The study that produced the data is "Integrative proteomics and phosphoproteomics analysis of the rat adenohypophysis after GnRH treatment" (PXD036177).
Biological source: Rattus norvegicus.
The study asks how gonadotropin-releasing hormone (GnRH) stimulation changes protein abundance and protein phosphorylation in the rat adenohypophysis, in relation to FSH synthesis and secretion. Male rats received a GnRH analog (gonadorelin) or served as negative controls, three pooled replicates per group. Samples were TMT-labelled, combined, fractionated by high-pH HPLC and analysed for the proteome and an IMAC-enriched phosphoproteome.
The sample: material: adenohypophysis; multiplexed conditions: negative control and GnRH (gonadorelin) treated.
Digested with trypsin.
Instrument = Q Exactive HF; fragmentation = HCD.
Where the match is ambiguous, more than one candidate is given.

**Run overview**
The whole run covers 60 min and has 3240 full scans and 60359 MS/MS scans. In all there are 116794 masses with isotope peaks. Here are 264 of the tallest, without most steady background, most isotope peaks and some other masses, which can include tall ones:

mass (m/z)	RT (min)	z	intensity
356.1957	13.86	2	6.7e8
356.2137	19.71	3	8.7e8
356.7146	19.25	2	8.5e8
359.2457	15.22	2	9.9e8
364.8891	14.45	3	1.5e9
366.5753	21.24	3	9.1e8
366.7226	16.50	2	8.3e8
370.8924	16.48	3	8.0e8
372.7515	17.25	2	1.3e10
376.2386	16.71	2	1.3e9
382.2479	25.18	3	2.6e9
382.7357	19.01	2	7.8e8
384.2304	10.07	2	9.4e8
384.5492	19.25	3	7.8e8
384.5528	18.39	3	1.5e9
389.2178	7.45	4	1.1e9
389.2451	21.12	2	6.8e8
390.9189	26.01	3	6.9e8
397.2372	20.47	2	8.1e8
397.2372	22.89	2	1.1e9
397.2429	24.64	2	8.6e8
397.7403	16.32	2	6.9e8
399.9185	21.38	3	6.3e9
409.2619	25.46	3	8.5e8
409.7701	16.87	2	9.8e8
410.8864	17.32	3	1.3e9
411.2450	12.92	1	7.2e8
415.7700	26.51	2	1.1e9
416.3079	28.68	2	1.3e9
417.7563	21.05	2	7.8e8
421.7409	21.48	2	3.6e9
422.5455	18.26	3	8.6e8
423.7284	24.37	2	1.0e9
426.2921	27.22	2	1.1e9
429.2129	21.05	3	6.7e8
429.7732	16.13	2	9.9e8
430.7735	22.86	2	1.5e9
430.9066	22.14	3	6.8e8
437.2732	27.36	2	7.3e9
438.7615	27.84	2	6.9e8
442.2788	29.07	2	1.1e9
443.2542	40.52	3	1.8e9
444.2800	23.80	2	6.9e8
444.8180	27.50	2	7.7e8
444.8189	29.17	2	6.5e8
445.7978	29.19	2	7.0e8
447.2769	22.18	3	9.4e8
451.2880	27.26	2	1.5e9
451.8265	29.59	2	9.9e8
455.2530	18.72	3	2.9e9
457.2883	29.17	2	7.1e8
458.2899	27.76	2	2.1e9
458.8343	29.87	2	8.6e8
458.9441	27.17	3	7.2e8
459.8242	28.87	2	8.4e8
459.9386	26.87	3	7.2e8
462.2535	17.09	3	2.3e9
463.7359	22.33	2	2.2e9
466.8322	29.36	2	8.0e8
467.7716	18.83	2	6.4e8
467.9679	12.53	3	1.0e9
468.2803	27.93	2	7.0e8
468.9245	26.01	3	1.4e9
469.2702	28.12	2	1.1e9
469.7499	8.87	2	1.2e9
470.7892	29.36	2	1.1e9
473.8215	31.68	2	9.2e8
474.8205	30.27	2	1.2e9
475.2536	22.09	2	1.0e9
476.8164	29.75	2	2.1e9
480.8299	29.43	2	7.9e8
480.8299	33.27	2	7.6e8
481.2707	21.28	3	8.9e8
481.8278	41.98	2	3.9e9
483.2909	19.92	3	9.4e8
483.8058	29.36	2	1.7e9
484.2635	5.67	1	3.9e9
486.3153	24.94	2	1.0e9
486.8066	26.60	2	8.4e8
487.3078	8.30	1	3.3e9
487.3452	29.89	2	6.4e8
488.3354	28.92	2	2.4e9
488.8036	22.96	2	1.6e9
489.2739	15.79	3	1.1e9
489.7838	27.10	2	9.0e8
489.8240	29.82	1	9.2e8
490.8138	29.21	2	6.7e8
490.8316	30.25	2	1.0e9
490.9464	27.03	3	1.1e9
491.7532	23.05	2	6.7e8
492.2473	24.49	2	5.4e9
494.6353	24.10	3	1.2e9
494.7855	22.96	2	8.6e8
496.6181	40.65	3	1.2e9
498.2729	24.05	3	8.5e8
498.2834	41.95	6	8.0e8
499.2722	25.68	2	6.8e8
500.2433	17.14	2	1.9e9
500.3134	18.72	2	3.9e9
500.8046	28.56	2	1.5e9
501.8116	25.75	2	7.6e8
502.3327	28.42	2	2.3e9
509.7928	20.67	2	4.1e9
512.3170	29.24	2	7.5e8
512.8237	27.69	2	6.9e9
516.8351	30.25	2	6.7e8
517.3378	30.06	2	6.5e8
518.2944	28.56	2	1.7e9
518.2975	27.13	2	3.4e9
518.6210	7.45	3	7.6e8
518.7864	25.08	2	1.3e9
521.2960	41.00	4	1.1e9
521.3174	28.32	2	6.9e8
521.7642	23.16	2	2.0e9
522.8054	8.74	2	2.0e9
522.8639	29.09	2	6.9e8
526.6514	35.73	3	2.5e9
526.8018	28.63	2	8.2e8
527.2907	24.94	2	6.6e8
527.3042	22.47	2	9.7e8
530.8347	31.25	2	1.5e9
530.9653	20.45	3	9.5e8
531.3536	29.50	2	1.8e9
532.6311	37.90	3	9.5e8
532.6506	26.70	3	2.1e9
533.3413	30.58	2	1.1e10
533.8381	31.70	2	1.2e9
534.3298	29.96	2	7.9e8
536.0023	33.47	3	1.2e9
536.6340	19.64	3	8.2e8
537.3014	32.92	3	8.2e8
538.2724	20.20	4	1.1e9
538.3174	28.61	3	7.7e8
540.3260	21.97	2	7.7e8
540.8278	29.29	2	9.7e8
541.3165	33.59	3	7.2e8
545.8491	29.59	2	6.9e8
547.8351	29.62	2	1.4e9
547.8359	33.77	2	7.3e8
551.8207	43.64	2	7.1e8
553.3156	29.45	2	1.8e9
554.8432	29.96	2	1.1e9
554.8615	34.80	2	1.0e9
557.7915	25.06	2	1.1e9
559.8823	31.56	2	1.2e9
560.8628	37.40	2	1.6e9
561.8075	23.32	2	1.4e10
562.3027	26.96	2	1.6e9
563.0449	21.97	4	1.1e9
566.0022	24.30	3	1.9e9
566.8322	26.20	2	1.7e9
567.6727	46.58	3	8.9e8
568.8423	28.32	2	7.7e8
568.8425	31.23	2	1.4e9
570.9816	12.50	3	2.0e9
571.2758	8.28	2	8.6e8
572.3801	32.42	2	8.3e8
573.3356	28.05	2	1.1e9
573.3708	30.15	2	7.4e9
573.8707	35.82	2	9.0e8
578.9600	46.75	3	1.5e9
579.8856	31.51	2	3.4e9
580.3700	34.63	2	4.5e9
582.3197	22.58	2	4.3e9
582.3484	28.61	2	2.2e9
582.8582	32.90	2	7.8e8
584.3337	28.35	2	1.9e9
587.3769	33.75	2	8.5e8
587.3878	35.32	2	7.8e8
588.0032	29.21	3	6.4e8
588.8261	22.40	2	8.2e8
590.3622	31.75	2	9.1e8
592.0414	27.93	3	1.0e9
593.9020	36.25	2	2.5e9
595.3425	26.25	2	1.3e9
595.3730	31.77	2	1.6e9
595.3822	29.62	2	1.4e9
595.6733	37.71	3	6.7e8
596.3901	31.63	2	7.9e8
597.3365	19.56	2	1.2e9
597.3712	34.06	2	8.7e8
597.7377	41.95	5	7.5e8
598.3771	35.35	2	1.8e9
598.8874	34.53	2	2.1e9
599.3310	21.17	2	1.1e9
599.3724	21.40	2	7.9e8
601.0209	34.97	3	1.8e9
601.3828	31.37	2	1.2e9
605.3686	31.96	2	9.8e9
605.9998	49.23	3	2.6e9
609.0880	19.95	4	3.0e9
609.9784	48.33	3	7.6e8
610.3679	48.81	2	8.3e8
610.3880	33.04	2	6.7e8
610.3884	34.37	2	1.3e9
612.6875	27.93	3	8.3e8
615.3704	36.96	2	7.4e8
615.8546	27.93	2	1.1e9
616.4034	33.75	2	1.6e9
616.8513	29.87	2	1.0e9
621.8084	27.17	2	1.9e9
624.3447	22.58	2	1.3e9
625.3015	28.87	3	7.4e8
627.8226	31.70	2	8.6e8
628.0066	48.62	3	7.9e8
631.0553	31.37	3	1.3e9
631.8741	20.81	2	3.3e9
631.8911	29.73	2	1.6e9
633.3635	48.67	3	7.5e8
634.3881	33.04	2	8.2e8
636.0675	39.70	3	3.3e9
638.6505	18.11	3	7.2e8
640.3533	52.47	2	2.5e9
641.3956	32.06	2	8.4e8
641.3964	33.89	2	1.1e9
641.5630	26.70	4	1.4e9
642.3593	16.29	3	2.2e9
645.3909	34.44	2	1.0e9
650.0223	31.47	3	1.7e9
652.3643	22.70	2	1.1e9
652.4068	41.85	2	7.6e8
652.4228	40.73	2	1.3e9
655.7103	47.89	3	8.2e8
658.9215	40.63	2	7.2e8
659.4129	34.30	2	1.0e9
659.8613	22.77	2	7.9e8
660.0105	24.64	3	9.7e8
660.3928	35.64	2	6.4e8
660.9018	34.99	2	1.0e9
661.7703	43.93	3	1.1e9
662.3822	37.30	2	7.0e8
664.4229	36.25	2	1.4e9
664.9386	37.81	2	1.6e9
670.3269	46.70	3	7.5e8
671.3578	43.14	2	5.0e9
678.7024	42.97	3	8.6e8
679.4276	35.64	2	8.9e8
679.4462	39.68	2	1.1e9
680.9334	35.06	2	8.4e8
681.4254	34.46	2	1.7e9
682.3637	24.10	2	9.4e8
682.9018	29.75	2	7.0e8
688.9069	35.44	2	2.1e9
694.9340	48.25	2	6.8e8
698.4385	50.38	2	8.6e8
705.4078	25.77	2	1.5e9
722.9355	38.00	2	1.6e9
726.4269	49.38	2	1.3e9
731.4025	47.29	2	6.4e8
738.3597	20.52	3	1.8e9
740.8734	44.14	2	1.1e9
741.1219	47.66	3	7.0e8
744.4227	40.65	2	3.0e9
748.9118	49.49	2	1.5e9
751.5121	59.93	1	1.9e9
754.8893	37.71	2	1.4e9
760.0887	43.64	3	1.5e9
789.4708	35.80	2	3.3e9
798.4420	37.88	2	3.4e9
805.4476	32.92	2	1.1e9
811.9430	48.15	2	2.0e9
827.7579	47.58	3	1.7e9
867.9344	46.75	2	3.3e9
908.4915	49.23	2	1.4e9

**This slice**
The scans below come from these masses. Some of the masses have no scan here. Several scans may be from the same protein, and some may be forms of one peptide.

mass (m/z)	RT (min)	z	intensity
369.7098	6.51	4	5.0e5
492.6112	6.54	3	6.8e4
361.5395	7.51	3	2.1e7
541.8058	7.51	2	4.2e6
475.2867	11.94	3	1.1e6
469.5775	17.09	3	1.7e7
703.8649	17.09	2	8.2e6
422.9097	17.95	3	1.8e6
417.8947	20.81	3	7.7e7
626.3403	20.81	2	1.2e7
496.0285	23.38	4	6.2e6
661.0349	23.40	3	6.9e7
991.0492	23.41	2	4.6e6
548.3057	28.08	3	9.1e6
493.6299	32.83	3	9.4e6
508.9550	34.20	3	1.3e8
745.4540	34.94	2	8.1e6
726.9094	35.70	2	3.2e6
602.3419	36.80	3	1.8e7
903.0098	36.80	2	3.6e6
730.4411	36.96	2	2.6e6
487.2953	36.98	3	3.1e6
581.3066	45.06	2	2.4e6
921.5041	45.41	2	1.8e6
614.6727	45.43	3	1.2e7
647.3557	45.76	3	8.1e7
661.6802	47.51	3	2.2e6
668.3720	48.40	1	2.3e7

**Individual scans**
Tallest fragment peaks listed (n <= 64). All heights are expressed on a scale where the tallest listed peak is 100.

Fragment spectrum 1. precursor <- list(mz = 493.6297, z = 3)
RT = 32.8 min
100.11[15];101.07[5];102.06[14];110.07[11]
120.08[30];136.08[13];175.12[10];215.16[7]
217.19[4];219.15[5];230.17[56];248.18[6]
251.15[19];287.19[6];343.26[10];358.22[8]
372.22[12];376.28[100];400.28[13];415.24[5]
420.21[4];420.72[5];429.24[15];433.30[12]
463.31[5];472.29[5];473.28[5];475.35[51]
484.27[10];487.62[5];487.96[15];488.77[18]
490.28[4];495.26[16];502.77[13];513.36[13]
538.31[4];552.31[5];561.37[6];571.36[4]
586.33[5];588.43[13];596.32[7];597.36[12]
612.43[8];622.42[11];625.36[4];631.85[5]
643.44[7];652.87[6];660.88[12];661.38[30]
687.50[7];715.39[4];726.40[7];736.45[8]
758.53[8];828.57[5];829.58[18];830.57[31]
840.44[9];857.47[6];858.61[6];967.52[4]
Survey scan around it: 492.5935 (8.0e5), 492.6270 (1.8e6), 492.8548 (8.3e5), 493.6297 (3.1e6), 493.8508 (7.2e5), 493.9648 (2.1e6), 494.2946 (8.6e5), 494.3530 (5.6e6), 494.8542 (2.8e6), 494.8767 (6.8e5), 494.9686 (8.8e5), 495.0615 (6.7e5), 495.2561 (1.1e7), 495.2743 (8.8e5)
Peptide matches:
1. (tmt)-RDLENFVK(tmt) (prob. 99%)
From: Utrophin (Utrn, G3V7L1)
Peak identities: 102.06 -> immonium E, 120.08 -> immonium F, 230.17 -> tag ion, 251.15 -> b(2)²⁺, 372.22 -> b(4)²⁺, 376.28 -> y(1), 420.72 -> b(5)-NH3²⁺, 429.24 -> b(5)²⁺, 475.35 -> y(2), 484.27 -> b(2)-NH3, 487.62 -> p-H2O³⁺, 487.96 -> p-NH3³⁺, 502.77 -> b(6)²⁺, 552.31 -> b(7)²⁺, 597.36 -> b(3)-NH3, 622.42 -> y(3), 726.40 -> b(4)-NH3, 736.45 -> y(4), 840.44 -> b(5)-NH3, 857.47 -> b(5)

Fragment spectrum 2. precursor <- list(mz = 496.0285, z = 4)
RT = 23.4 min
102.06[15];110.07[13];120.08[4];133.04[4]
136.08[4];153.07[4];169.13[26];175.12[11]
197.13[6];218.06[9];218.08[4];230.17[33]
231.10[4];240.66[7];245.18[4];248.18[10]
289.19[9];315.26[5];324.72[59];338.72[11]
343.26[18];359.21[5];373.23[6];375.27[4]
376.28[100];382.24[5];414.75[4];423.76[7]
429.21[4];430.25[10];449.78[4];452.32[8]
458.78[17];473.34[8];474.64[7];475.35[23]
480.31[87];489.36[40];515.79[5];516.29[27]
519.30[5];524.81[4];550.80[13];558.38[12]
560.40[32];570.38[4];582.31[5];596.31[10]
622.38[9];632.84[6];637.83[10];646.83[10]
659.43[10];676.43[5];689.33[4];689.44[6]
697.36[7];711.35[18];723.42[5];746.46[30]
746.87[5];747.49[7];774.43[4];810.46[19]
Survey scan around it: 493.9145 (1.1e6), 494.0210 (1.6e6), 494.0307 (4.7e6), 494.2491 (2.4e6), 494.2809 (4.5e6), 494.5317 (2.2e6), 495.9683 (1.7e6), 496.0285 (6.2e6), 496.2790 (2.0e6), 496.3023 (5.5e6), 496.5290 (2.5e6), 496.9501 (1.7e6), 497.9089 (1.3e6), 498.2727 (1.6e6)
Peptide matches:
1. (tmt)-EAEK(tmt)DC(cam)TEALK(tmt) (prob. 99%)
From: Mitochondrial import receptor subunit TOM34 (Tomm34, Q3KRD5)
Peak identities: 102.06 -> immonium E, 133.04 -> immonium C(cam), 230.17 -> tag ion, 245.18 -> y(2)²⁺, 359.21 -> b(1), 376.28 -> y(1), 430.25 -> b(2), 449.78 -> b(4)-H2O²⁺, 458.78 -> b(4)²⁺, 489.36 -> y(2), 516.29 -> b(5)²⁺, 560.40 -> y(3), 596.31 -> b(6)²⁺, 637.83 -> b(7)-H2O²⁺, 646.83 -> b(7)²⁺, 689.44 -> y(4), 711.35 -> b(8)²⁺, 746.87 -> b(9)²⁺

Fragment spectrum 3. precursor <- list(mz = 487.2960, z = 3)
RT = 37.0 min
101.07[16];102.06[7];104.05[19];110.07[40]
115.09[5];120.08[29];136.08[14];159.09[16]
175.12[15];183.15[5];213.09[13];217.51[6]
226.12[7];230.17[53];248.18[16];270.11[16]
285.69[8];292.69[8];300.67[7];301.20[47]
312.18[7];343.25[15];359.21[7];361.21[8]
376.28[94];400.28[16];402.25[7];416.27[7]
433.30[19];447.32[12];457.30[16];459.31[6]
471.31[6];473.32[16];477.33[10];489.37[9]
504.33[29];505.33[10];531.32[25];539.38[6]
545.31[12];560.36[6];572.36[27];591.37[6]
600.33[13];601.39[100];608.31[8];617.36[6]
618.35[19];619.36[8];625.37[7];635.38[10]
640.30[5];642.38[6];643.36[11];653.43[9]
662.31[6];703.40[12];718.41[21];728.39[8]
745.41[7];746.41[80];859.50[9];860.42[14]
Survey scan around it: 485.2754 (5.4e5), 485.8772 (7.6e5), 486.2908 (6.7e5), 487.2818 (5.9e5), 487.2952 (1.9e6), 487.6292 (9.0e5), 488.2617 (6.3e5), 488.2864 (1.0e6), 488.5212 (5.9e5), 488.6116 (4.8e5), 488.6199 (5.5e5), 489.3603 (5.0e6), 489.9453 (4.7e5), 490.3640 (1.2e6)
Peptide matches:
1. (tmt)-LGMSQIPQK(tmt) (prob. 99%)
From: Utrophin (Utrn, G3V7L1)
Peak identities: 101.07 -> immonium Q, 104.05 -> immonium M, 226.12 -> int(PQ), 230.17 -> tag ion, 292.69 -> y(3)-NH3²⁺, 301.20 -> y(3)²⁺, 343.25 -> b(1), 376.28 -> y(1), 400.28 -> b(2), 504.33 -> y(2), 531.32 -> b(3), 601.39 -> y(3), 618.35 -> b(4), 718.41 -> a(5), 728.39 -> b(5)-H2O, 746.41 -> b(5), 859.50 -> b(6)

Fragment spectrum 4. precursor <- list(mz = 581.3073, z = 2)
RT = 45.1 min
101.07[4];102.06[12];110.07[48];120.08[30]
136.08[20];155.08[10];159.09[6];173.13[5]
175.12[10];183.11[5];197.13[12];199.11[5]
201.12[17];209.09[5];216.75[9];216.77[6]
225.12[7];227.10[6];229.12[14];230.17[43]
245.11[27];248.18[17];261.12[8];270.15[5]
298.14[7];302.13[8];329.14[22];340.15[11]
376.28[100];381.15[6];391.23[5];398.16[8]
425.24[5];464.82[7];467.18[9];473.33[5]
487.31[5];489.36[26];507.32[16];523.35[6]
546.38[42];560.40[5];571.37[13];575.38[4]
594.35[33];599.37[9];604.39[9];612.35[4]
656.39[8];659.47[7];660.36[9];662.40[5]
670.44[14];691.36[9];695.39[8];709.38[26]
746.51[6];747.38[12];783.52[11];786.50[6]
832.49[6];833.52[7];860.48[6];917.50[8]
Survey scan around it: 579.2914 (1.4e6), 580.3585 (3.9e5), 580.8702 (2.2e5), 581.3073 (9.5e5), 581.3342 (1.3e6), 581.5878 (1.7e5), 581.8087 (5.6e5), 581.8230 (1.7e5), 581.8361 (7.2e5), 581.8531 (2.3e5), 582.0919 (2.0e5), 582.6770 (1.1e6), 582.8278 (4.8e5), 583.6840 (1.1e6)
Peptide matches:
1. (tmt)-ALMDSLGPE (prob. 50%)
2. none of these (prob. 50%)
From: Mitochondrial import receptor subunit TOM34 (Tomm34, Q3KRD5), if the peptide is right
Peak identities: 102.06 -> immonium E, 227.10 -> y(2)-H2O, 230.17 -> tag ion, 245.11 -> y(2), 302.13 -> y(3), 660.36 -> b(4), 832.49 -> a(6), 860.48 -> b(6), 917.50 -> b(7)

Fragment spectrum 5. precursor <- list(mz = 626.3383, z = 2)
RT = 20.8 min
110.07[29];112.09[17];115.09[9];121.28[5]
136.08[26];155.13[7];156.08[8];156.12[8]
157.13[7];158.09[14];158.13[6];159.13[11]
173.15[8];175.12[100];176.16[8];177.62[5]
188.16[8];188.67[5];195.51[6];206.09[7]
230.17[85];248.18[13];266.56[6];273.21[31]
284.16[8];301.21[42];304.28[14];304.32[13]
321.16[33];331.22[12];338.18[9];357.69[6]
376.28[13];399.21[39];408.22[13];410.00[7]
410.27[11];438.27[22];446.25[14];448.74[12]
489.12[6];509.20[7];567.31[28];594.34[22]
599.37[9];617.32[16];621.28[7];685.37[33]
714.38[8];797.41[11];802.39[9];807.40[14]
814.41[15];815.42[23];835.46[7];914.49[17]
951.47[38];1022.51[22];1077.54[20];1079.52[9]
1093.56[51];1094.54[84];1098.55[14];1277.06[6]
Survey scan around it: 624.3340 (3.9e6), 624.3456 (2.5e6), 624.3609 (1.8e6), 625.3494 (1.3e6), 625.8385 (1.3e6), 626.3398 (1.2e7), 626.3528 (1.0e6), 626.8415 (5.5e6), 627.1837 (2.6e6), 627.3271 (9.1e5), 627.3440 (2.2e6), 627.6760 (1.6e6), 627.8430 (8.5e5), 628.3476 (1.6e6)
Peptide matches:
1. (tmt)-AHEFTVYR (prob. 99%)
From: BOS complex subunit NCLN (Ncln, Q5XIA1)
Peak identities: 110.07 -> immonium H, 112.09 -> immonium R-NH3, 136.08 -> immonium Y, 158.09 -> y(1)-NH3, 175.12 -> y(1), 230.17 -> tag ion, 273.21 -> a(1), 301.21 -> b(1), 321.16 -> y(2)-NH3, 338.18 -> y(2), 357.69 -> b(4)²⁺, 399.21 -> b(5)-H2O²⁺, 408.22 -> b(5)²⁺, 410.27 -> a(2), 438.27 -> b(2), 448.74 -> b(6)-H2O²⁺, 567.31 -> b(3), 617.32 -> p-H2O²⁺, 685.37 -> y(5), 714.38 -> b(4), 797.41 -> b(5)-H2O, 814.41 -> y(6), 815.42 -> b(5), 914.49 -> b(6), 951.47 -> y(7), 1077.54 -> b(7)

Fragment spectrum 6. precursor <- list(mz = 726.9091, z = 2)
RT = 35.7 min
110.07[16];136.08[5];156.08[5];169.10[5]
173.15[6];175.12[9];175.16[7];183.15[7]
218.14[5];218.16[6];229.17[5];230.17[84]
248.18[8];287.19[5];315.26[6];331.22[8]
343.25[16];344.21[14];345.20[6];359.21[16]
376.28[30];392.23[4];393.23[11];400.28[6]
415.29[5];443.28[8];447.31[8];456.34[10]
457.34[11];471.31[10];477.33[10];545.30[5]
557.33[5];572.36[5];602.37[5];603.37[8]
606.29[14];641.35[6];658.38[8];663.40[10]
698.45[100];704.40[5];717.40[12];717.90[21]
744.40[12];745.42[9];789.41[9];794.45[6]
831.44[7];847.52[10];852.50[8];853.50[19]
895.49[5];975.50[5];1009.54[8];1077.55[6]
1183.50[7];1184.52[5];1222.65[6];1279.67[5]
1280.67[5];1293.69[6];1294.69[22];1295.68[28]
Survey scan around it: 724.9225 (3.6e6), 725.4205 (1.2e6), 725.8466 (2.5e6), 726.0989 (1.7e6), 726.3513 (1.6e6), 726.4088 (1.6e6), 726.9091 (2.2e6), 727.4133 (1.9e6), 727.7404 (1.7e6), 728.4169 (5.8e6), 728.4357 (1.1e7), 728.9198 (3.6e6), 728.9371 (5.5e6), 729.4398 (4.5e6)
Peptide matches:
1. (tmt)-NVNTMWTK(tmt) with an M+1 precursor (prob. 99%)
From: Utrophin (Utrn, G3V7L1)
Peak identities: 230.17 -> tag ion, 344.21 -> b(1), 376.28 -> y(1), 415.29 -> a(2), 443.28 -> b(2), 477.33 -> y(2), 557.33 -> b(3), 641.35 -> b(4)-NH3, 658.38 -> b(4), 663.40 -> y(3), 717.40 -> p-H2O²⁺, 717.90 -> p-NH3²⁺, 789.41 -> b(5), 794.45 -> y(4), 895.49 -> y(5), 975.50 -> b(6), 1009.54 -> y(6)

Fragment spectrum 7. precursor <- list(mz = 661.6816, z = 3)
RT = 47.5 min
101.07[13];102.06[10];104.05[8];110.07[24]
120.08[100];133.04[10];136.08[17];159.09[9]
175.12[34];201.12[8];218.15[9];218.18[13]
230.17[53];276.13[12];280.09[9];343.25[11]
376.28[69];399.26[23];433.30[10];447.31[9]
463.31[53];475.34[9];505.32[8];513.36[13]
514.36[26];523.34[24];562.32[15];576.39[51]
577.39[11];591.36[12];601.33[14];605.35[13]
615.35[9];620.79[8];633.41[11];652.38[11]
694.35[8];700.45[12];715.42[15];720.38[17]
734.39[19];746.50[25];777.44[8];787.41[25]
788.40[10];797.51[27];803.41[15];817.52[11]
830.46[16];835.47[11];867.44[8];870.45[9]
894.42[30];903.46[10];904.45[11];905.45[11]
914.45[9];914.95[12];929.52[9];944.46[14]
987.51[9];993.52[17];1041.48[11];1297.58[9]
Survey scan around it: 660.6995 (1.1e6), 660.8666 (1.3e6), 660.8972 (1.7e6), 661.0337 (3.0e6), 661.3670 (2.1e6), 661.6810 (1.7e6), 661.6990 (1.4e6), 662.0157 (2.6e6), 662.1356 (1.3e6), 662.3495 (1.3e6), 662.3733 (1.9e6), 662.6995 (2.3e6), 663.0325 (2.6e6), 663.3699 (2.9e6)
Peptide matches:
1. (tmt)-M(ox)TELFQSLGDLNNVR with an M+1 precursor (prob. 60%)
2. none of these (prob. 40%)
From: Utrophin (Utrn, G3V7L1), if the peptide is right
Peak identities: 101.07 -> immonium Q, 102.06 -> immonium E, 104.05 -> immonium M, 120.08 -> immonium F, 175.12 -> y(1), 230.17 -> tag ion, 615.35 -> y(5), 720.38 -> b(4), 787.41 -> y(7), 803.41 -> y(14)²⁺, 867.44 -> b(5), 987.51 -> y(9)

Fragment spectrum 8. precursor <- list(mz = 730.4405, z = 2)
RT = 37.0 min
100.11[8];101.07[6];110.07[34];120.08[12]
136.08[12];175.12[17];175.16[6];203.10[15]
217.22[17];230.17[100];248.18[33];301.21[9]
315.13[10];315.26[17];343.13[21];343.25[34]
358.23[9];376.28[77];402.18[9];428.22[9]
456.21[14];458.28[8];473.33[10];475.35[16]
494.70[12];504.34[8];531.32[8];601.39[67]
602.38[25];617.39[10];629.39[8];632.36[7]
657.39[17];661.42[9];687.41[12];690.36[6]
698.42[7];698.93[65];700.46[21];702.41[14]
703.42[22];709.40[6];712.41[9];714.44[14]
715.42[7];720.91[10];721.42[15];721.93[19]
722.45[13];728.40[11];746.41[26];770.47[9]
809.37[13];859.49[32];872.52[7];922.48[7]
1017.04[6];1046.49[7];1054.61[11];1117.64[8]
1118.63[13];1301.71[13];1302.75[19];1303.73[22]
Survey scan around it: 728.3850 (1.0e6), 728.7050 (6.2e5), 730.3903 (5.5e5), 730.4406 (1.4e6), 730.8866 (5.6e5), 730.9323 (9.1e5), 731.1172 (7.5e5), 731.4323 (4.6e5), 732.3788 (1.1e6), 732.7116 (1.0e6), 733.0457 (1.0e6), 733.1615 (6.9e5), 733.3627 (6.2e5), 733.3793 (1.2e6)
Same neutral mass as scan 3, at another charge and at about the same time. The peaks in common include that scan's b(1), b(3), b(5), b(6), y(1), y(2) and y(3).
Peptide matches:
1. (tmt)-LGMSQIPQK(tmt) (prob. 99%)
From: Utrophin (Utrn, G3V7L1)
Peak identities: 101.07 -> immonium Q, 230.17 -> tag ion, 315.26 -> a(1), 343.25 -> b(1), 376.28 -> y(1), 504.34 -> y(2), 531.32 -> b(3), 601.39 -> y(3), 721.93 -> p-NH3²⁺, 728.40 -> b(5)-H2O, 746.41 -> b(5), 859.49 -> b(6)

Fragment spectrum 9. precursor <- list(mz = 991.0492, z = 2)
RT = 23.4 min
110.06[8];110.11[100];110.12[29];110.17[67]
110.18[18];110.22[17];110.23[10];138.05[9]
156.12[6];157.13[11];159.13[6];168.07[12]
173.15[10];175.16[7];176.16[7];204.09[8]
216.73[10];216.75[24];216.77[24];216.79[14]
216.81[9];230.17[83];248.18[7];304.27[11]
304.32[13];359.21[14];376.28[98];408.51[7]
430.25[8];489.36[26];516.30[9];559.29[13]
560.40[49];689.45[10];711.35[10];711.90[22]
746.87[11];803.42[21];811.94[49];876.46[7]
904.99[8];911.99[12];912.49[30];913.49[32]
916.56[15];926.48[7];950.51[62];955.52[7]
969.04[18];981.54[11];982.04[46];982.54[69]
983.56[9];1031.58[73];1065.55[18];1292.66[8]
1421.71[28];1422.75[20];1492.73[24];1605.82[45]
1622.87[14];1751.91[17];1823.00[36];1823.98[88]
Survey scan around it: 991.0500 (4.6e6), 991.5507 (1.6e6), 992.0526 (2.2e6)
The same neutral mass as scan 2, at another charge and at about the same time. Shared peaks include that scan's b(2), b(5)²⁺, b(8)²⁺, b(9)²⁺, y(1), y(2), y(3) and y(4).
Peptide matches:
1. (tmt)-EAEK(tmt)DC(cam)TEALK(tmt) (prob. 99%)
From: Mitochondrial import receptor subunit TOM34 (Tomm34, Q3KRD5)
Peak identities: 230.17 -> tag ion, 359.21 -> b(1), 376.28 -> y(1), 430.25 -> b(2), 489.36 -> y(2), 516.30 -> b(5)²⁺, 559.29 -> b(3), 560.40 -> y(3), 689.45 -> y(4), 711.35 -> b(8)²⁺, 711.90 -> y(8)²⁺, 746.87 -> b(9)²⁺, 803.42 -> b(10)²⁺, 811.94 -> y(10)²⁺, 916.56 -> b(4), 950.51 -> y(6), 982.04 -> p-H2O²⁺, 982.54 -> p-NH3²⁺, 1031.58 -> b(5), 1065.55 -> y(7), 1292.66 -> b(7), 1421.71 -> b(8), 1492.73 -> b(9), 1605.82 -> b(10), 1622.87 -> y(10)

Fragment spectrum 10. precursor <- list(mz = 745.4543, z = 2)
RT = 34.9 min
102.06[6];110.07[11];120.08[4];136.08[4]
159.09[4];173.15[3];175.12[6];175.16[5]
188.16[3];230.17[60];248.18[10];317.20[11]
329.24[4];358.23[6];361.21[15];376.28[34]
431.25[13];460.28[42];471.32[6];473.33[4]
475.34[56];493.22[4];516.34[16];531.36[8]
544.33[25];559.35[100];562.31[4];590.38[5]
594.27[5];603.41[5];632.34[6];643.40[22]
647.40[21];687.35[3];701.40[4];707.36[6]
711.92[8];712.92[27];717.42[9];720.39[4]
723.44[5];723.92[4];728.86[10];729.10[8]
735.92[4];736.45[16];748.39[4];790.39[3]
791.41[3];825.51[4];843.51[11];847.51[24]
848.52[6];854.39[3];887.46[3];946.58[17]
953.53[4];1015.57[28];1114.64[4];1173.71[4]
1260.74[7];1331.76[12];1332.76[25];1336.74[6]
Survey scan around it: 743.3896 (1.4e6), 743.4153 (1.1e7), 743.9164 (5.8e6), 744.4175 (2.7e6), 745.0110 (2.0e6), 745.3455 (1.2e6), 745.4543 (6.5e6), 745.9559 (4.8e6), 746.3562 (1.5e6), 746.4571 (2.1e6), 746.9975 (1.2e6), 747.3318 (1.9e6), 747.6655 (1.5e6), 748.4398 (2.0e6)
Peptide matches:
1. (tmt)-SNIVTVGDVK(tmt) (prob. 99%)
From: Utrophin (Utrn, G3V7L1)
Peak identities: 230.17 -> tag ion, 317.20 -> b(1), 376.28 -> y(1), 431.25 -> b(2), 475.34 -> y(2), 516.34 -> a(3), 544.33 -> b(3), 590.38 -> y(3), 643.40 -> b(4), 647.40 -> y(4), 736.45 -> p-H2O²⁺, 825.51 -> b(6)-H2O, 843.51 -> b(6), 847.51 -> y(6), 946.58 -> y(7), 1015.57 -> b(8), 1114.64 -> b(9), 1173.71 -> y(9)

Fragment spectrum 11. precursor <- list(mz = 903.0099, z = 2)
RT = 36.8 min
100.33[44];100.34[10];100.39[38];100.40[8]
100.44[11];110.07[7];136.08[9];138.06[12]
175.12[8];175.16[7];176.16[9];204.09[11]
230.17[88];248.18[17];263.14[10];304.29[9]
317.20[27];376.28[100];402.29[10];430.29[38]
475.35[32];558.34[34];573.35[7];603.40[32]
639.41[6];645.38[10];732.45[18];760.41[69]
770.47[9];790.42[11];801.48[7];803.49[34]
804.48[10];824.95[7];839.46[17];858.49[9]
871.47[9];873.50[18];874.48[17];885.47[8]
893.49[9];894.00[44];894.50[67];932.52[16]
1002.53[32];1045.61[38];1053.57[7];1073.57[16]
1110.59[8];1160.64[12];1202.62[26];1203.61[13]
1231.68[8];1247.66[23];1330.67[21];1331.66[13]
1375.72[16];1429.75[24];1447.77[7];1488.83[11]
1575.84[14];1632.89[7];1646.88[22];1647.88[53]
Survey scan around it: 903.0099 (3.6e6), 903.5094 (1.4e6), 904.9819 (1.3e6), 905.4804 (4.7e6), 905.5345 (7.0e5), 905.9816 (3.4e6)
Peptide matches:
1. (tmt)-SLQSDLEAEQVK(tmt) (prob. 99%)
From: Utrophin (Utrn, G3V7L1)
Peak identities: 230.17 -> tag ion, 317.20 -> b(1), 376.28 -> y(1), 402.29 -> a(2), 430.29 -> b(2), 475.35 -> y(2), 558.34 -> b(3), 603.40 -> y(3), 645.38 -> b(4), 732.45 -> y(4), 760.41 -> b(5), 803.49 -> y(5), 873.50 -> b(6), 894.00 -> p-H2O²⁺, 894.50 -> p-NH3²⁺, 932.52 -> y(6), 1002.53 -> b(7), 1045.61 -> y(7), 1073.57 -> b(8), 1160.64 -> y(8), 1202.62 -> b(9), 1247.66 -> y(9), 1330.67 -> b(10), 1375.72 -> y(10), 1429.75 -> b(11), 1488.83 -> y(11)

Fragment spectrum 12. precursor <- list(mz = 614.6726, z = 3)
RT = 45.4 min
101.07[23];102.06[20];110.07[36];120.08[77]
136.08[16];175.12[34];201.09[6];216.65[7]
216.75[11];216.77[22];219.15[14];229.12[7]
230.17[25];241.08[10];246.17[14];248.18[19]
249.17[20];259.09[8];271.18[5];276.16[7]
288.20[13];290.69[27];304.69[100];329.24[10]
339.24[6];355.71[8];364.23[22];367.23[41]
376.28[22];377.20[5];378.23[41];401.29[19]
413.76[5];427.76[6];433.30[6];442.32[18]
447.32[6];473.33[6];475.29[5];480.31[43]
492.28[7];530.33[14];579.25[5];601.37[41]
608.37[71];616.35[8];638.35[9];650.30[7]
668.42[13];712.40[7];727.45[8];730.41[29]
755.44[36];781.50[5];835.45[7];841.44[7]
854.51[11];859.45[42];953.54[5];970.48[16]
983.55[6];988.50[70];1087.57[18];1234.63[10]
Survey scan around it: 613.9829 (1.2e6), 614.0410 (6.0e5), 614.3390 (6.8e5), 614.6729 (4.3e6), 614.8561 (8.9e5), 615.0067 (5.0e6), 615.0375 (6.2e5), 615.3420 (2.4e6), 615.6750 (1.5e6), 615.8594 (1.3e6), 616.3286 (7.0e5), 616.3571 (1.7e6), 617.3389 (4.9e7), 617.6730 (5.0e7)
Peptide matches:
1. (tmt)-HLQFVEEEAELLR (prob. 99%)
From: Microtubule crosslinking factor 1 (Mtcl1, A0A8I6AVZ7)
Peak identities: 101.07 -> immonium Q, 102.06 -> immonium E, 110.07 -> immonium H, 120.08 -> immonium F, 175.12 -> y(1), 201.09 -> int(EA), 229.12 -> int(VE), 230.17 -> tag ion, 241.08 -> int(EE-H2O), 259.09 -> int(EE), 271.18 -> y(2)-NH3, 288.20 -> y(2), 304.69 -> b(3)²⁺, 339.24 -> a(1), 367.23 -> b(1), 378.23 -> b(4)²⁺, 401.29 -> y(3), 427.76 -> b(5)²⁺, 480.31 -> b(2), 492.28 -> b(6)²⁺, 530.33 -> y(4), 601.37 -> y(5), 608.37 -> b(3), 712.40 -> y(6)-H2O, 727.45 -> a(4), 730.41 -> y(6), 755.44 -> b(4), 841.44 -> y(7)-H2O, 854.51 -> b(5), 859.45 -> y(7), 970.48 -> y(8)-H2O, 983.55 -> b(6), 988.50 -> y(8), 1087.57 -> y(9), 1234.63 -> y(10)

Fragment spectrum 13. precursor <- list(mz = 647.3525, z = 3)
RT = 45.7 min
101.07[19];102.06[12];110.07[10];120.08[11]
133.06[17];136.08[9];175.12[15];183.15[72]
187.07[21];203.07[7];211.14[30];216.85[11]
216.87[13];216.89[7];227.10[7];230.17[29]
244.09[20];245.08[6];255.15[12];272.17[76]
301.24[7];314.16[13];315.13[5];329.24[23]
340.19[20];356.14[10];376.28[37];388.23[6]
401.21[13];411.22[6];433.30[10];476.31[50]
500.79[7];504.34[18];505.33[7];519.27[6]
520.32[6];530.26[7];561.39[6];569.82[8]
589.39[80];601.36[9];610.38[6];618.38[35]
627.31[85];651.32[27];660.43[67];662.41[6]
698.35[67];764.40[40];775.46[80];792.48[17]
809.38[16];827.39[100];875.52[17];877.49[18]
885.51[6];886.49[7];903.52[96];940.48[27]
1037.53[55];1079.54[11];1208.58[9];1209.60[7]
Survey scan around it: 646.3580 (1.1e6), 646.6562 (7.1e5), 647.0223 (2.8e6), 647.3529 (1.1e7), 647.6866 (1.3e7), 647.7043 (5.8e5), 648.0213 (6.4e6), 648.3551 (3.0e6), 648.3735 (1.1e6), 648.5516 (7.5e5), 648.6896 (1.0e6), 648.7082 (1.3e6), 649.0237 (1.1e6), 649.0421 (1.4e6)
Peptide matches:
1. (tmt)-VFLADQPIEAPEEPR (prob. 99%)
From: Utrophin (Utrn, G3V7L1)
Peak identities: 101.07 -> immonium Q, 102.06 -> immonium E, 120.08 -> immonium F, 175.12 -> y(1), 183.15 -> int(PI-CO), 187.07 -> int(AD), 211.14 -> int(PI), 227.10 -> int(PE), 230.17 -> tag ion, 244.09 -> int(DQ), 255.15 -> y(2)-NH3, 272.17 -> y(2), 301.24 -> a(1), 314.16 -> y(5)²⁺, 315.13 -> int(ADQ), 329.24 -> b(1), 340.19 -> int(PIE), 356.14 -> int(PEE), 401.21 -> y(3), 411.22 -> int(PIEA), 476.31 -> b(2), 519.27 -> y(9)²⁺, 530.26 -> y(4), 561.39 -> a(3), 589.39 -> b(3), 627.31 -> y(5), 660.43 -> b(4), 698.35 -> y(6), 775.46 -> b(5), 809.38 -> y(7)-H2O, 827.39 -> y(7), 875.52 -> a(6), 886.49 -> b(6)-NH3, 903.52 -> b(6), 940.48 -> y(8), 1037.53 -> y(9)

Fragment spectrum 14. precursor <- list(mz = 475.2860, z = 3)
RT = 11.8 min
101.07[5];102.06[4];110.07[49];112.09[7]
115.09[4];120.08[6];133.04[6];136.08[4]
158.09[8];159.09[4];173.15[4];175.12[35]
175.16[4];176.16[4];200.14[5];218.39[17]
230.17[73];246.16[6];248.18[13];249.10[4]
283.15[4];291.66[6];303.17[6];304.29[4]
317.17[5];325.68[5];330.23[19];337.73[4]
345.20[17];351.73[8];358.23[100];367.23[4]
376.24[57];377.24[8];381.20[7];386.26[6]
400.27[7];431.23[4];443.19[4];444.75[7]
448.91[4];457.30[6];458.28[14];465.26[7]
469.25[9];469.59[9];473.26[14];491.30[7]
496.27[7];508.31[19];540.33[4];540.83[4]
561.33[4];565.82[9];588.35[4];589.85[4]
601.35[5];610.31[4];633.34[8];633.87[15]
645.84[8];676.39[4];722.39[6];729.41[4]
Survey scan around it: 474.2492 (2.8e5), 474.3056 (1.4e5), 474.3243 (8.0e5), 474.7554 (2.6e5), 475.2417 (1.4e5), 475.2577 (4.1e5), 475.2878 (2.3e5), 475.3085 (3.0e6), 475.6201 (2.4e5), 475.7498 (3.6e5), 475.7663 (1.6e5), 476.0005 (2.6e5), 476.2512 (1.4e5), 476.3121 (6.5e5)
Peptide matches:
1. (tmt)-DK(tmt)PPPGAGAR (prob. 90%)
From: Microtubule crosslinking factor 1 (Mtcl1, A0A8I6AVZ7)
Peak identities: 112.09 -> immonium R-NH3, 158.09 -> y(1)-NH3, 175.12 -> y(1), 230.17 -> tag ion, 246.16 -> y(2), 303.17 -> y(3), 345.20 -> b(1), 351.73 -> b(2)²⁺, 540.33 -> y(9)²⁺, 540.83 -> y(9)²⁺ iso1, 561.33 -> b(7)²⁺, 589.85 -> b(8)²⁺, 722.39 -> y(8)

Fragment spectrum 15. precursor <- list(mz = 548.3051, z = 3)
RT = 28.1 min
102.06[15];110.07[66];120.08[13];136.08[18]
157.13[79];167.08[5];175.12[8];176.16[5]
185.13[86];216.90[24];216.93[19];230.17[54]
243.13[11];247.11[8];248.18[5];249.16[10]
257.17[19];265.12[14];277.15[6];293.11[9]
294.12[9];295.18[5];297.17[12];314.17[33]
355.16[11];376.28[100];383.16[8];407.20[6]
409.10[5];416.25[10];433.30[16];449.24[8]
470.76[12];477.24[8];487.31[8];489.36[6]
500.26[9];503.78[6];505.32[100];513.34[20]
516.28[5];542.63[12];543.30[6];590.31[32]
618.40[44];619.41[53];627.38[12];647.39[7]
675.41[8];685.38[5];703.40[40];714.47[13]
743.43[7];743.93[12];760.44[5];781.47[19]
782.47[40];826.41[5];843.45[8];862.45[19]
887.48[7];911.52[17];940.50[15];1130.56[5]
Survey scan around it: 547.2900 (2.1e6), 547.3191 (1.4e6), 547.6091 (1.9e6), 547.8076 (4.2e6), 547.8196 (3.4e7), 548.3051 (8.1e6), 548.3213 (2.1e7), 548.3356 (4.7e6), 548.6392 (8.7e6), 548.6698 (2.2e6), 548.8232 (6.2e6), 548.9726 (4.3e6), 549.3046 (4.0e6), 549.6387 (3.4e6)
Peptide matches:
1. (tmt)-WSSLPSENHK(tmt) (prob. 99%)
From: Mitochondrial import receptor subunit TOM34 (Tomm34, Q3KRD5)
Peak identities: 102.06 -> immonium E, 110.07 -> immonium H, 230.17 -> tag ion, 257.17 -> y(2)²⁺, 376.28 -> y(1), 416.25 -> b(1), 470.76 -> y(6)²⁺, 513.34 -> y(2), 542.63 -> p-NH3³⁺, 590.31 -> b(3), 627.38 -> y(3), 685.38 -> b(4)-H2O, 703.40 -> b(4), 826.41 -> y(5)-NH3, 843.45 -> y(5), 887.48 -> b(6), 940.50 -> y(6), 1130.56 -> b(8)

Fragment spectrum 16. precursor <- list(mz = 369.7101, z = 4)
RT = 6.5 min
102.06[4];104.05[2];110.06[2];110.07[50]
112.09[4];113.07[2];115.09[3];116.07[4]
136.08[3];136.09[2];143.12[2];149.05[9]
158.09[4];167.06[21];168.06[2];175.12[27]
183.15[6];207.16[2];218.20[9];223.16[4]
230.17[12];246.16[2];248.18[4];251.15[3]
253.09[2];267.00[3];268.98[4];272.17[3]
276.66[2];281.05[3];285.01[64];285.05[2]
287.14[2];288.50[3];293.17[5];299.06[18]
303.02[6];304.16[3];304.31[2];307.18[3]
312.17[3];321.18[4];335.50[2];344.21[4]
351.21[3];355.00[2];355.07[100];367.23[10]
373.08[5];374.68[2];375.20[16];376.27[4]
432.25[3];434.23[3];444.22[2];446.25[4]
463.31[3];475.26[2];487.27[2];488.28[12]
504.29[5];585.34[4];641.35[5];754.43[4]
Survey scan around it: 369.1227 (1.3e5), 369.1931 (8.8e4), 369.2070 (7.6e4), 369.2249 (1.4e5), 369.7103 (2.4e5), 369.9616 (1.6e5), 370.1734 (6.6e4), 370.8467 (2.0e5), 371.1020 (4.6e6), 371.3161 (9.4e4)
Peptide matches:
1. (tmt)-HHHLHPLAER (prob. 99%)
From: Microtubule crosslinking factor 1 (Mtcl1, A0A8I6AVZ7)
Peak identities: 102.06 -> immonium E, 110.07 -> immonium H, 112.09 -> immonium R-NH3, 158.09 -> y(1)-NH3, 175.12 -> y(1), 230.17 -> tag ion, 287.14 -> y(2)-NH3, 293.17 -> y(5)²⁺, 304.16 -> y(2), 312.17 -> b(3)-H2O²⁺, 321.18 -> b(3)²⁺, 367.23 -> b(1), 375.20 -> y(3), 446.25 -> b(5)²⁺, 488.28 -> y(4), 504.29 -> b(2), 585.34 -> y(5), 641.35 -> b(3), 754.43 -> b(4)

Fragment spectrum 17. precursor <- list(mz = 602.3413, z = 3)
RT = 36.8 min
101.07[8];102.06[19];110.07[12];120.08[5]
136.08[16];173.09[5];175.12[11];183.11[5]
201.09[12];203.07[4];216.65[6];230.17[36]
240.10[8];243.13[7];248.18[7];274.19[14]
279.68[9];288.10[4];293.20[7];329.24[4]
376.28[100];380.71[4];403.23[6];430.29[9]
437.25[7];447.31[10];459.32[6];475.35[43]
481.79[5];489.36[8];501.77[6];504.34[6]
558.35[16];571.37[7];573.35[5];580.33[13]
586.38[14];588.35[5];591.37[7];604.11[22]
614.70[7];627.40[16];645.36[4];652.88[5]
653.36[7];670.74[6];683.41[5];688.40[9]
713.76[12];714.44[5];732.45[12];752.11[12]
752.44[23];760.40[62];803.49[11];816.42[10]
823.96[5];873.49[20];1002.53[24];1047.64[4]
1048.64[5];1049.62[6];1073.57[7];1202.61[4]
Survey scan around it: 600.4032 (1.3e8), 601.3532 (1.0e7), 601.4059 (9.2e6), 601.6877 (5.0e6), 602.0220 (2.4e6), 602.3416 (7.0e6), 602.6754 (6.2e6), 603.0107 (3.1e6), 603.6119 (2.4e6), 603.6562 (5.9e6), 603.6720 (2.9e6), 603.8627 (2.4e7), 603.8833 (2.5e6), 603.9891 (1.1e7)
Same neutral mass as scan 11, at another charge and at about the same time. Shared peaks include scan 11's b(6), b(7), b(8), b(9), y(1), y(2), y(4) and y(5).
Peptide matches:
1. (tmt)-SLQSDLEAEQVK(tmt) (prob. 99%)
From: Utrophin (Utrn, G3V7L1)
Peak identities: 101.07 -> immonium Q, 102.06 -> immonium E, 173.09 -> int(EA-CO), 201.09 -> int(EA), 203.07 -> int(SD), 230.17 -> tag ion, 243.13 -> int(LE), 376.28 -> y(1), 430.29 -> b(2), 475.35 -> y(2), 558.35 -> b(3), 586.38 -> y(3)-NH3, 714.44 -> y(4)-H2O, 732.45 -> y(4), 760.40 -> b(5), 803.49 -> y(5), 873.49 -> b(6), 1002.53 -> b(7), 1073.57 -> b(8), 1202.61 -> b(9)

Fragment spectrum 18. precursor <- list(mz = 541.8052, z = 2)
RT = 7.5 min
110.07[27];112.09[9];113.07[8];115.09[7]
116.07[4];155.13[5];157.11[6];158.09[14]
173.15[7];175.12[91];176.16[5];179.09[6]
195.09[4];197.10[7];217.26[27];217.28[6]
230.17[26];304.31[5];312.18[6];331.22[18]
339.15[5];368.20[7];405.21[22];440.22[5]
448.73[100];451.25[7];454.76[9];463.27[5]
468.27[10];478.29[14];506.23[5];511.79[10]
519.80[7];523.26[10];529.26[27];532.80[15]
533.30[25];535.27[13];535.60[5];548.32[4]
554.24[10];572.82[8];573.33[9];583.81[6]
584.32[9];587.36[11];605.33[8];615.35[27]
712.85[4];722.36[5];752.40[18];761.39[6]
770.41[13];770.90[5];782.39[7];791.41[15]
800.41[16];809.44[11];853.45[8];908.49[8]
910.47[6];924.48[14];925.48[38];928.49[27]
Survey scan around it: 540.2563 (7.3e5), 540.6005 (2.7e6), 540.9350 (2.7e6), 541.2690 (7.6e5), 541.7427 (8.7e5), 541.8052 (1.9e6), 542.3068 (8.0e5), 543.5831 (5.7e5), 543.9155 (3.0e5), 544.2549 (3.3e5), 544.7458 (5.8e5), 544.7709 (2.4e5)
Peptide matches:
1. (tmt)-TFHHGVR (prob. 95%)
From: Nucleoporin 37 (Nup37, A0A8I6GDJ4)
Peak identities: 110.07 -> immonium H, 112.09 -> immonium R-NH3, 157.11 -> y(1)-H2O, 158.09 -> y(1)-NH3, 175.12 -> y(1), 230.17 -> tag ion, 331.22 -> b(1), 405.21 -> b(5)²⁺, 451.25 -> y(4)-NH3, 454.76 -> b(6)²⁺, 468.27 -> y(4), 478.29 -> b(2), 532.80 -> p-H2O²⁺, 533.30 -> p-NH3²⁺, 587.36 -> a(3), 605.33 -> y(5), 615.35 -> b(3), 752.40 -> b(4), 791.41 -> b(5)-H2O, 809.44 -> b(5), 908.49 -> b(6)

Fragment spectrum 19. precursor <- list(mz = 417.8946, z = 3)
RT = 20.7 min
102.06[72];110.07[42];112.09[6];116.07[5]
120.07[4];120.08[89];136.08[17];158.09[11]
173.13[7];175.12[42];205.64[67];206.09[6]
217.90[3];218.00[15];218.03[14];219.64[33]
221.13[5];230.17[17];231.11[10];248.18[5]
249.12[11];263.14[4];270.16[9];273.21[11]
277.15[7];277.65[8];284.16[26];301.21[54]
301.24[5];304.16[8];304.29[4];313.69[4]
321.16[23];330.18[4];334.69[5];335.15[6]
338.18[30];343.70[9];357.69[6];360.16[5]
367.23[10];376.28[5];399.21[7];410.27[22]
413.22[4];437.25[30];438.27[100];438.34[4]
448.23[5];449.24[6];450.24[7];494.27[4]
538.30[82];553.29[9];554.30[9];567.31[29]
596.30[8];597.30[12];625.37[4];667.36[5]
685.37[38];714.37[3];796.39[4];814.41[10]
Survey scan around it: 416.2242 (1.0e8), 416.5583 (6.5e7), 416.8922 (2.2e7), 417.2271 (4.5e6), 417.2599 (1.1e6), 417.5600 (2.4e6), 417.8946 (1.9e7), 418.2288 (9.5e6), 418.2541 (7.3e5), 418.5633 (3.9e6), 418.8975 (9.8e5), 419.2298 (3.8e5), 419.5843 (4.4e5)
Same neutral mass as scan 5, in a different charge state and at about the same time. Recurring here: that scan's b(2), b(3), b(4), b(4)²⁺, y(1), y(2), y(5) and y(6).
Peptide matches:
1. (tmt)-AHEFTVYR (prob. 99%)
From: BOS complex subunit NCLN (Ncln, Q5XIA1)
Peak identities: 102.06 -> immonium E, 110.07 -> immonium H, 112.09 -> immonium R-NH3, 120.08 -> immonium F, 136.08 -> immonium Y, 158.09 -> y(1)-NH3, 175.12 -> y(1), 219.64 -> b(2)²⁺, 221.13 -> int(FT-CO), 230.17 -> tag ion, 231.11 -> int(FT-H2O), 249.12 -> int(FT), 263.14 -> int(VY), 273.21 -> a(1), 284.16 -> b(3)²⁺, 301.21 -> b(1), 321.16 -> y(2)-NH3, 338.18 -> y(2), 357.69 -> b(4)²⁺, 399.21 -> b(5)-H2O²⁺, 410.27 -> a(2), 437.25 -> y(3), 438.27 -> b(2), 538.30 -> y(4), 567.31 -> b(3), 667.36 -> y(5)-H2O, 685.37 -> y(5), 714.37 -> b(4), 796.39 -> y(6)-H2O, 814.41 -> y(6)

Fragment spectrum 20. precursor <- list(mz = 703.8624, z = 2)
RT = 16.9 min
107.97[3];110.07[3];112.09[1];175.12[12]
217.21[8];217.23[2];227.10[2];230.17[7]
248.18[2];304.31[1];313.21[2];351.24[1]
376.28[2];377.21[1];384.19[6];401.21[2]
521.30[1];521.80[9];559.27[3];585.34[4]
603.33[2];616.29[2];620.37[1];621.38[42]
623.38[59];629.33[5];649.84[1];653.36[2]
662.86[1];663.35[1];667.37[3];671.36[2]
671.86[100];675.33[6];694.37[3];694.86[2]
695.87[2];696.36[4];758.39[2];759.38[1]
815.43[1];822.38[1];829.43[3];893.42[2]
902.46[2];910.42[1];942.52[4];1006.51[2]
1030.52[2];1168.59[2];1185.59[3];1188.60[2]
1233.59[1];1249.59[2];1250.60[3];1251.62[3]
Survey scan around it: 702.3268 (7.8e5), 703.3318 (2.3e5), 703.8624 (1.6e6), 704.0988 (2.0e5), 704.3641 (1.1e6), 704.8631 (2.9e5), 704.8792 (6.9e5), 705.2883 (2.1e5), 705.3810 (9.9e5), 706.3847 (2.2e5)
Peptide matches:
1. (tmt)-M(ox)QSTEALPER (prob. 90%)
From: Utrophin (Utrn, G3V7L1)
Peak identities: 112.09 -> immonium R-NH3, 175.12 -> y(1), 230.17 -> tag ion, 377.21 -> b(1), 384.19 -> y(3)-NH3, 401.21 -> y(3), 585.34 -> y(5), 671.86 -> p-CH4SO²⁺, 675.33 -> b(4)-H2O, 694.86 -> p-H2O²⁺, 696.36 -> y(6)-H2O, 758.39 -> b(5)-CH4SO, 815.43 -> y(7), 822.38 -> b(5), 829.43 -> b(6)-CH4SO, 893.42 -> b(6), 902.46 -> y(8), 942.52 -> b(7)-CH4SO, 1006.51 -> b(7), 1030.52 -> y(9)

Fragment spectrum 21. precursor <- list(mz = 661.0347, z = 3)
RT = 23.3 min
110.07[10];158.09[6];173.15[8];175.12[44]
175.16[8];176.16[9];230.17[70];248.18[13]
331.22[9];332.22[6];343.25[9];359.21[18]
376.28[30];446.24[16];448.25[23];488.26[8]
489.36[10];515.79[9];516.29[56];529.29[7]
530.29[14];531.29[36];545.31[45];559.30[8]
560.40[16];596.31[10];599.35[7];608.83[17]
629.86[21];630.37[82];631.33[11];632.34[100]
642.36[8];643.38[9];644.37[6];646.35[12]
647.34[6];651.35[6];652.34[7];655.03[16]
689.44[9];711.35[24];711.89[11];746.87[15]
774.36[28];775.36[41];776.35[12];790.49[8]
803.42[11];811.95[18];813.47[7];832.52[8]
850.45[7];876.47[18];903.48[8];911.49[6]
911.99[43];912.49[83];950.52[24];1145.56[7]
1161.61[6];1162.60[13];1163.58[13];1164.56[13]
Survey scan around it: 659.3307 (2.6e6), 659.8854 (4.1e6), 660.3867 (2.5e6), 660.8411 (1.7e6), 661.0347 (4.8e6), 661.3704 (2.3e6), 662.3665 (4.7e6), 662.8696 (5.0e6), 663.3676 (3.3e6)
Same neutral mass as scan 9, in a different charge state and at about the same time. The peaks in common include that scan's b(9)²⁺, b(10)²⁺, y(1), y(2), y(3), y(4), y(6) and y(10)²⁺.
Peptide matches:
1. (tmt)-EAEK(tmt)DC(cam)TEALK(tmt) (prob. 99%)
From: Mitochondrial import receptor subunit TOM34 (Tomm34, Q3KRD5)
Peak identities: 230.17 -> tag ion, 331.22 -> a(1), 359.21 -> b(1), 376.28 -> y(1), 489.36 -> y(2), 516.29 -> b(5)²⁺, 559.30 -> b(3), 560.40 -> y(3), 596.31 -> b(6)²⁺, 655.03 -> p-H2O³⁺, 689.44 -> y(4), 711.35 -> b(8)²⁺, 746.87 -> b(9)²⁺, 790.49 -> y(5), 803.42 -> b(10)²⁺, 811.95 -> y(10)²⁺, 950.52 -> y(6)

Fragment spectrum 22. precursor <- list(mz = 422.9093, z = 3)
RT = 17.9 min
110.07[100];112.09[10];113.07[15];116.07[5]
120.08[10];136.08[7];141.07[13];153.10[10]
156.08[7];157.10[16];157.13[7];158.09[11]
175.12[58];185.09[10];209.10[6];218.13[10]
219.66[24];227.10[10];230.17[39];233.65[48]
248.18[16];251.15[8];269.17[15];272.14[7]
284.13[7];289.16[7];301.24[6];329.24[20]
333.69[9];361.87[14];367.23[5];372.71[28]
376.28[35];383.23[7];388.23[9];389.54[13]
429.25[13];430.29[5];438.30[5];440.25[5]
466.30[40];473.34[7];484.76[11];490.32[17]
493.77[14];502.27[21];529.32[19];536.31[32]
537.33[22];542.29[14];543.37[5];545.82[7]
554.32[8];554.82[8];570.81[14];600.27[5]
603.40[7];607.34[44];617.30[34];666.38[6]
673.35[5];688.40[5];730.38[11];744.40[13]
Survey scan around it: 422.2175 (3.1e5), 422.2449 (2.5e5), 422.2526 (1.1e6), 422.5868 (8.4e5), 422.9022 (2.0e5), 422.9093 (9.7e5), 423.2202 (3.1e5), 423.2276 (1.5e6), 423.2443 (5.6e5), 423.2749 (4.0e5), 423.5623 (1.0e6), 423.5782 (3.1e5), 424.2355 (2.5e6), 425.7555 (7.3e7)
Peptide matches:
1. (tmt)-VHALN(deam)NVNR (prob. 98%)
From: Utrophin (Utrn, G3V7L1)
Peak identities: 110.07 -> immonium H, 112.09 -> immonium R-NH3, 158.09 -> y(1)-NH3, 175.12 -> y(1), 209.10 -> int(HA), 230.17 -> tag ion, 233.65 -> b(2)²⁺, 269.17 -> b(3)²⁺, 272.14 -> y(2)-NH3, 289.16 -> y(2), 301.24 -> a(1), 329.24 -> b(1), 383.23 -> b(5)²⁺, 388.23 -> y(3), 438.30 -> a(2), 440.25 -> b(6)²⁺, 466.30 -> b(2), 502.27 -> y(4), 537.33 -> b(3), 600.27 -> y(5)-NH3, 617.30 -> y(5), 730.38 -> y(6)

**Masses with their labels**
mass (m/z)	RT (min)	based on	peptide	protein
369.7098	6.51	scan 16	(tmt)-HHHLHPLAER	Mtcl1
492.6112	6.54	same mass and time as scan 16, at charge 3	(tmt)-HHHLHPLAER	Mtcl1
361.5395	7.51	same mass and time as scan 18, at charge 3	(tmt)-TFHHGVR	Nup37
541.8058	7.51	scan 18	(tmt)-TFHHGVR	Nup37
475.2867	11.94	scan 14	(tmt)-DK(tmt)PPPGAGAR	Mtcl1
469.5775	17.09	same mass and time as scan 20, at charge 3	(tmt)-M(ox)QSTEALPER	Utrn
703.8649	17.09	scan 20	(tmt)-M(ox)QSTEALPER	Utrn
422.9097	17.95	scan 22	(tmt)-VHALN(deam)NVNR	Utrn
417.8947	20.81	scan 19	(tmt)-AHEFTVYR	Ncln
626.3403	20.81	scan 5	(tmt)-AHEFTVYR	Ncln
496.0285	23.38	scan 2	(tmt)-EAEK(tmt)DC(cam)TEALK(tmt)	Tomm34
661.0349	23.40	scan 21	(tmt)-EAEK(tmt)DC(cam)TEALK(tmt)	Tomm34
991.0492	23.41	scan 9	(tmt)-EAEK(tmt)DC(cam)TEALK(tmt)	Tomm34
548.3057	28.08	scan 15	(tmt)-WSSLPSENHK(tmt)	Tomm34
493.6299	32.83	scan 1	(tmt)-RDLENFVK(tmt)	Utrn
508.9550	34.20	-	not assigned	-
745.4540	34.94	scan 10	(tmt)-SNIVTVGDVK(tmt)	Utrn
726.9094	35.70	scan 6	(tmt)-NVNTMWTK(tmt) with an M+1 precursor	Utrn
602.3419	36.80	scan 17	(tmt)-SLQSDLEAEQVK(tmt)	Utrn
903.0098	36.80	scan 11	(tmt)-SLQSDLEAEQVK(tmt)	Utrn
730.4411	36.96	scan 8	(tmt)-LGMSQIPQK(tmt)	Utrn
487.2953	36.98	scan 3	(tmt)-LGMSQIPQK(tmt)	Utrn
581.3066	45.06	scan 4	(tmt)-ALMDSLGPE (only a guess)	Tomm34, if the peptide is right
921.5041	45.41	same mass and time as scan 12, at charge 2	(tmt)-HLQFVEEEAELLR	Mtcl1
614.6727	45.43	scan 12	(tmt)-HLQFVEEEAELLR	Mtcl1
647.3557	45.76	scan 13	(tmt)-VFLADQPIEAPEEPR	Utrn
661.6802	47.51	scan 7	(tmt)-M(ox)TELFQSLGDLNNVR with an M+1 precursor (uncertain)	Utrn, if the peptide is right
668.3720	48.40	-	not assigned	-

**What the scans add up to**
- Scans 1, 3, 6, 8, 10, 11, 13, 17, 20 and 22: 8 peptides of Utrophin (Utrn, G3V7L1). These scans cover residues 87-95, 465-476, 642-650, 1256-1265, 2156-2163, 2238-2247, 2437-2444 and 2612-2626 of its 3419 residues. Scan 7 may belong here too.
- Scans 2, 9, 15 and 21: 2 peptides of Mitochondrial import receptor subunit TOM34 (Tomm34, Q3KRD5). These scans cover residues 158-167 and 245-255 of its 309 residues. Scan 4 may belong here too.
- Scans 12, 14 and 16: 3 peptides of Microtubule crosslinking factor 1 (Mtcl1, A0A8I6AVZ7). These scans cover residues 26-35, 106-115 and 629-641 of its 1983 residues.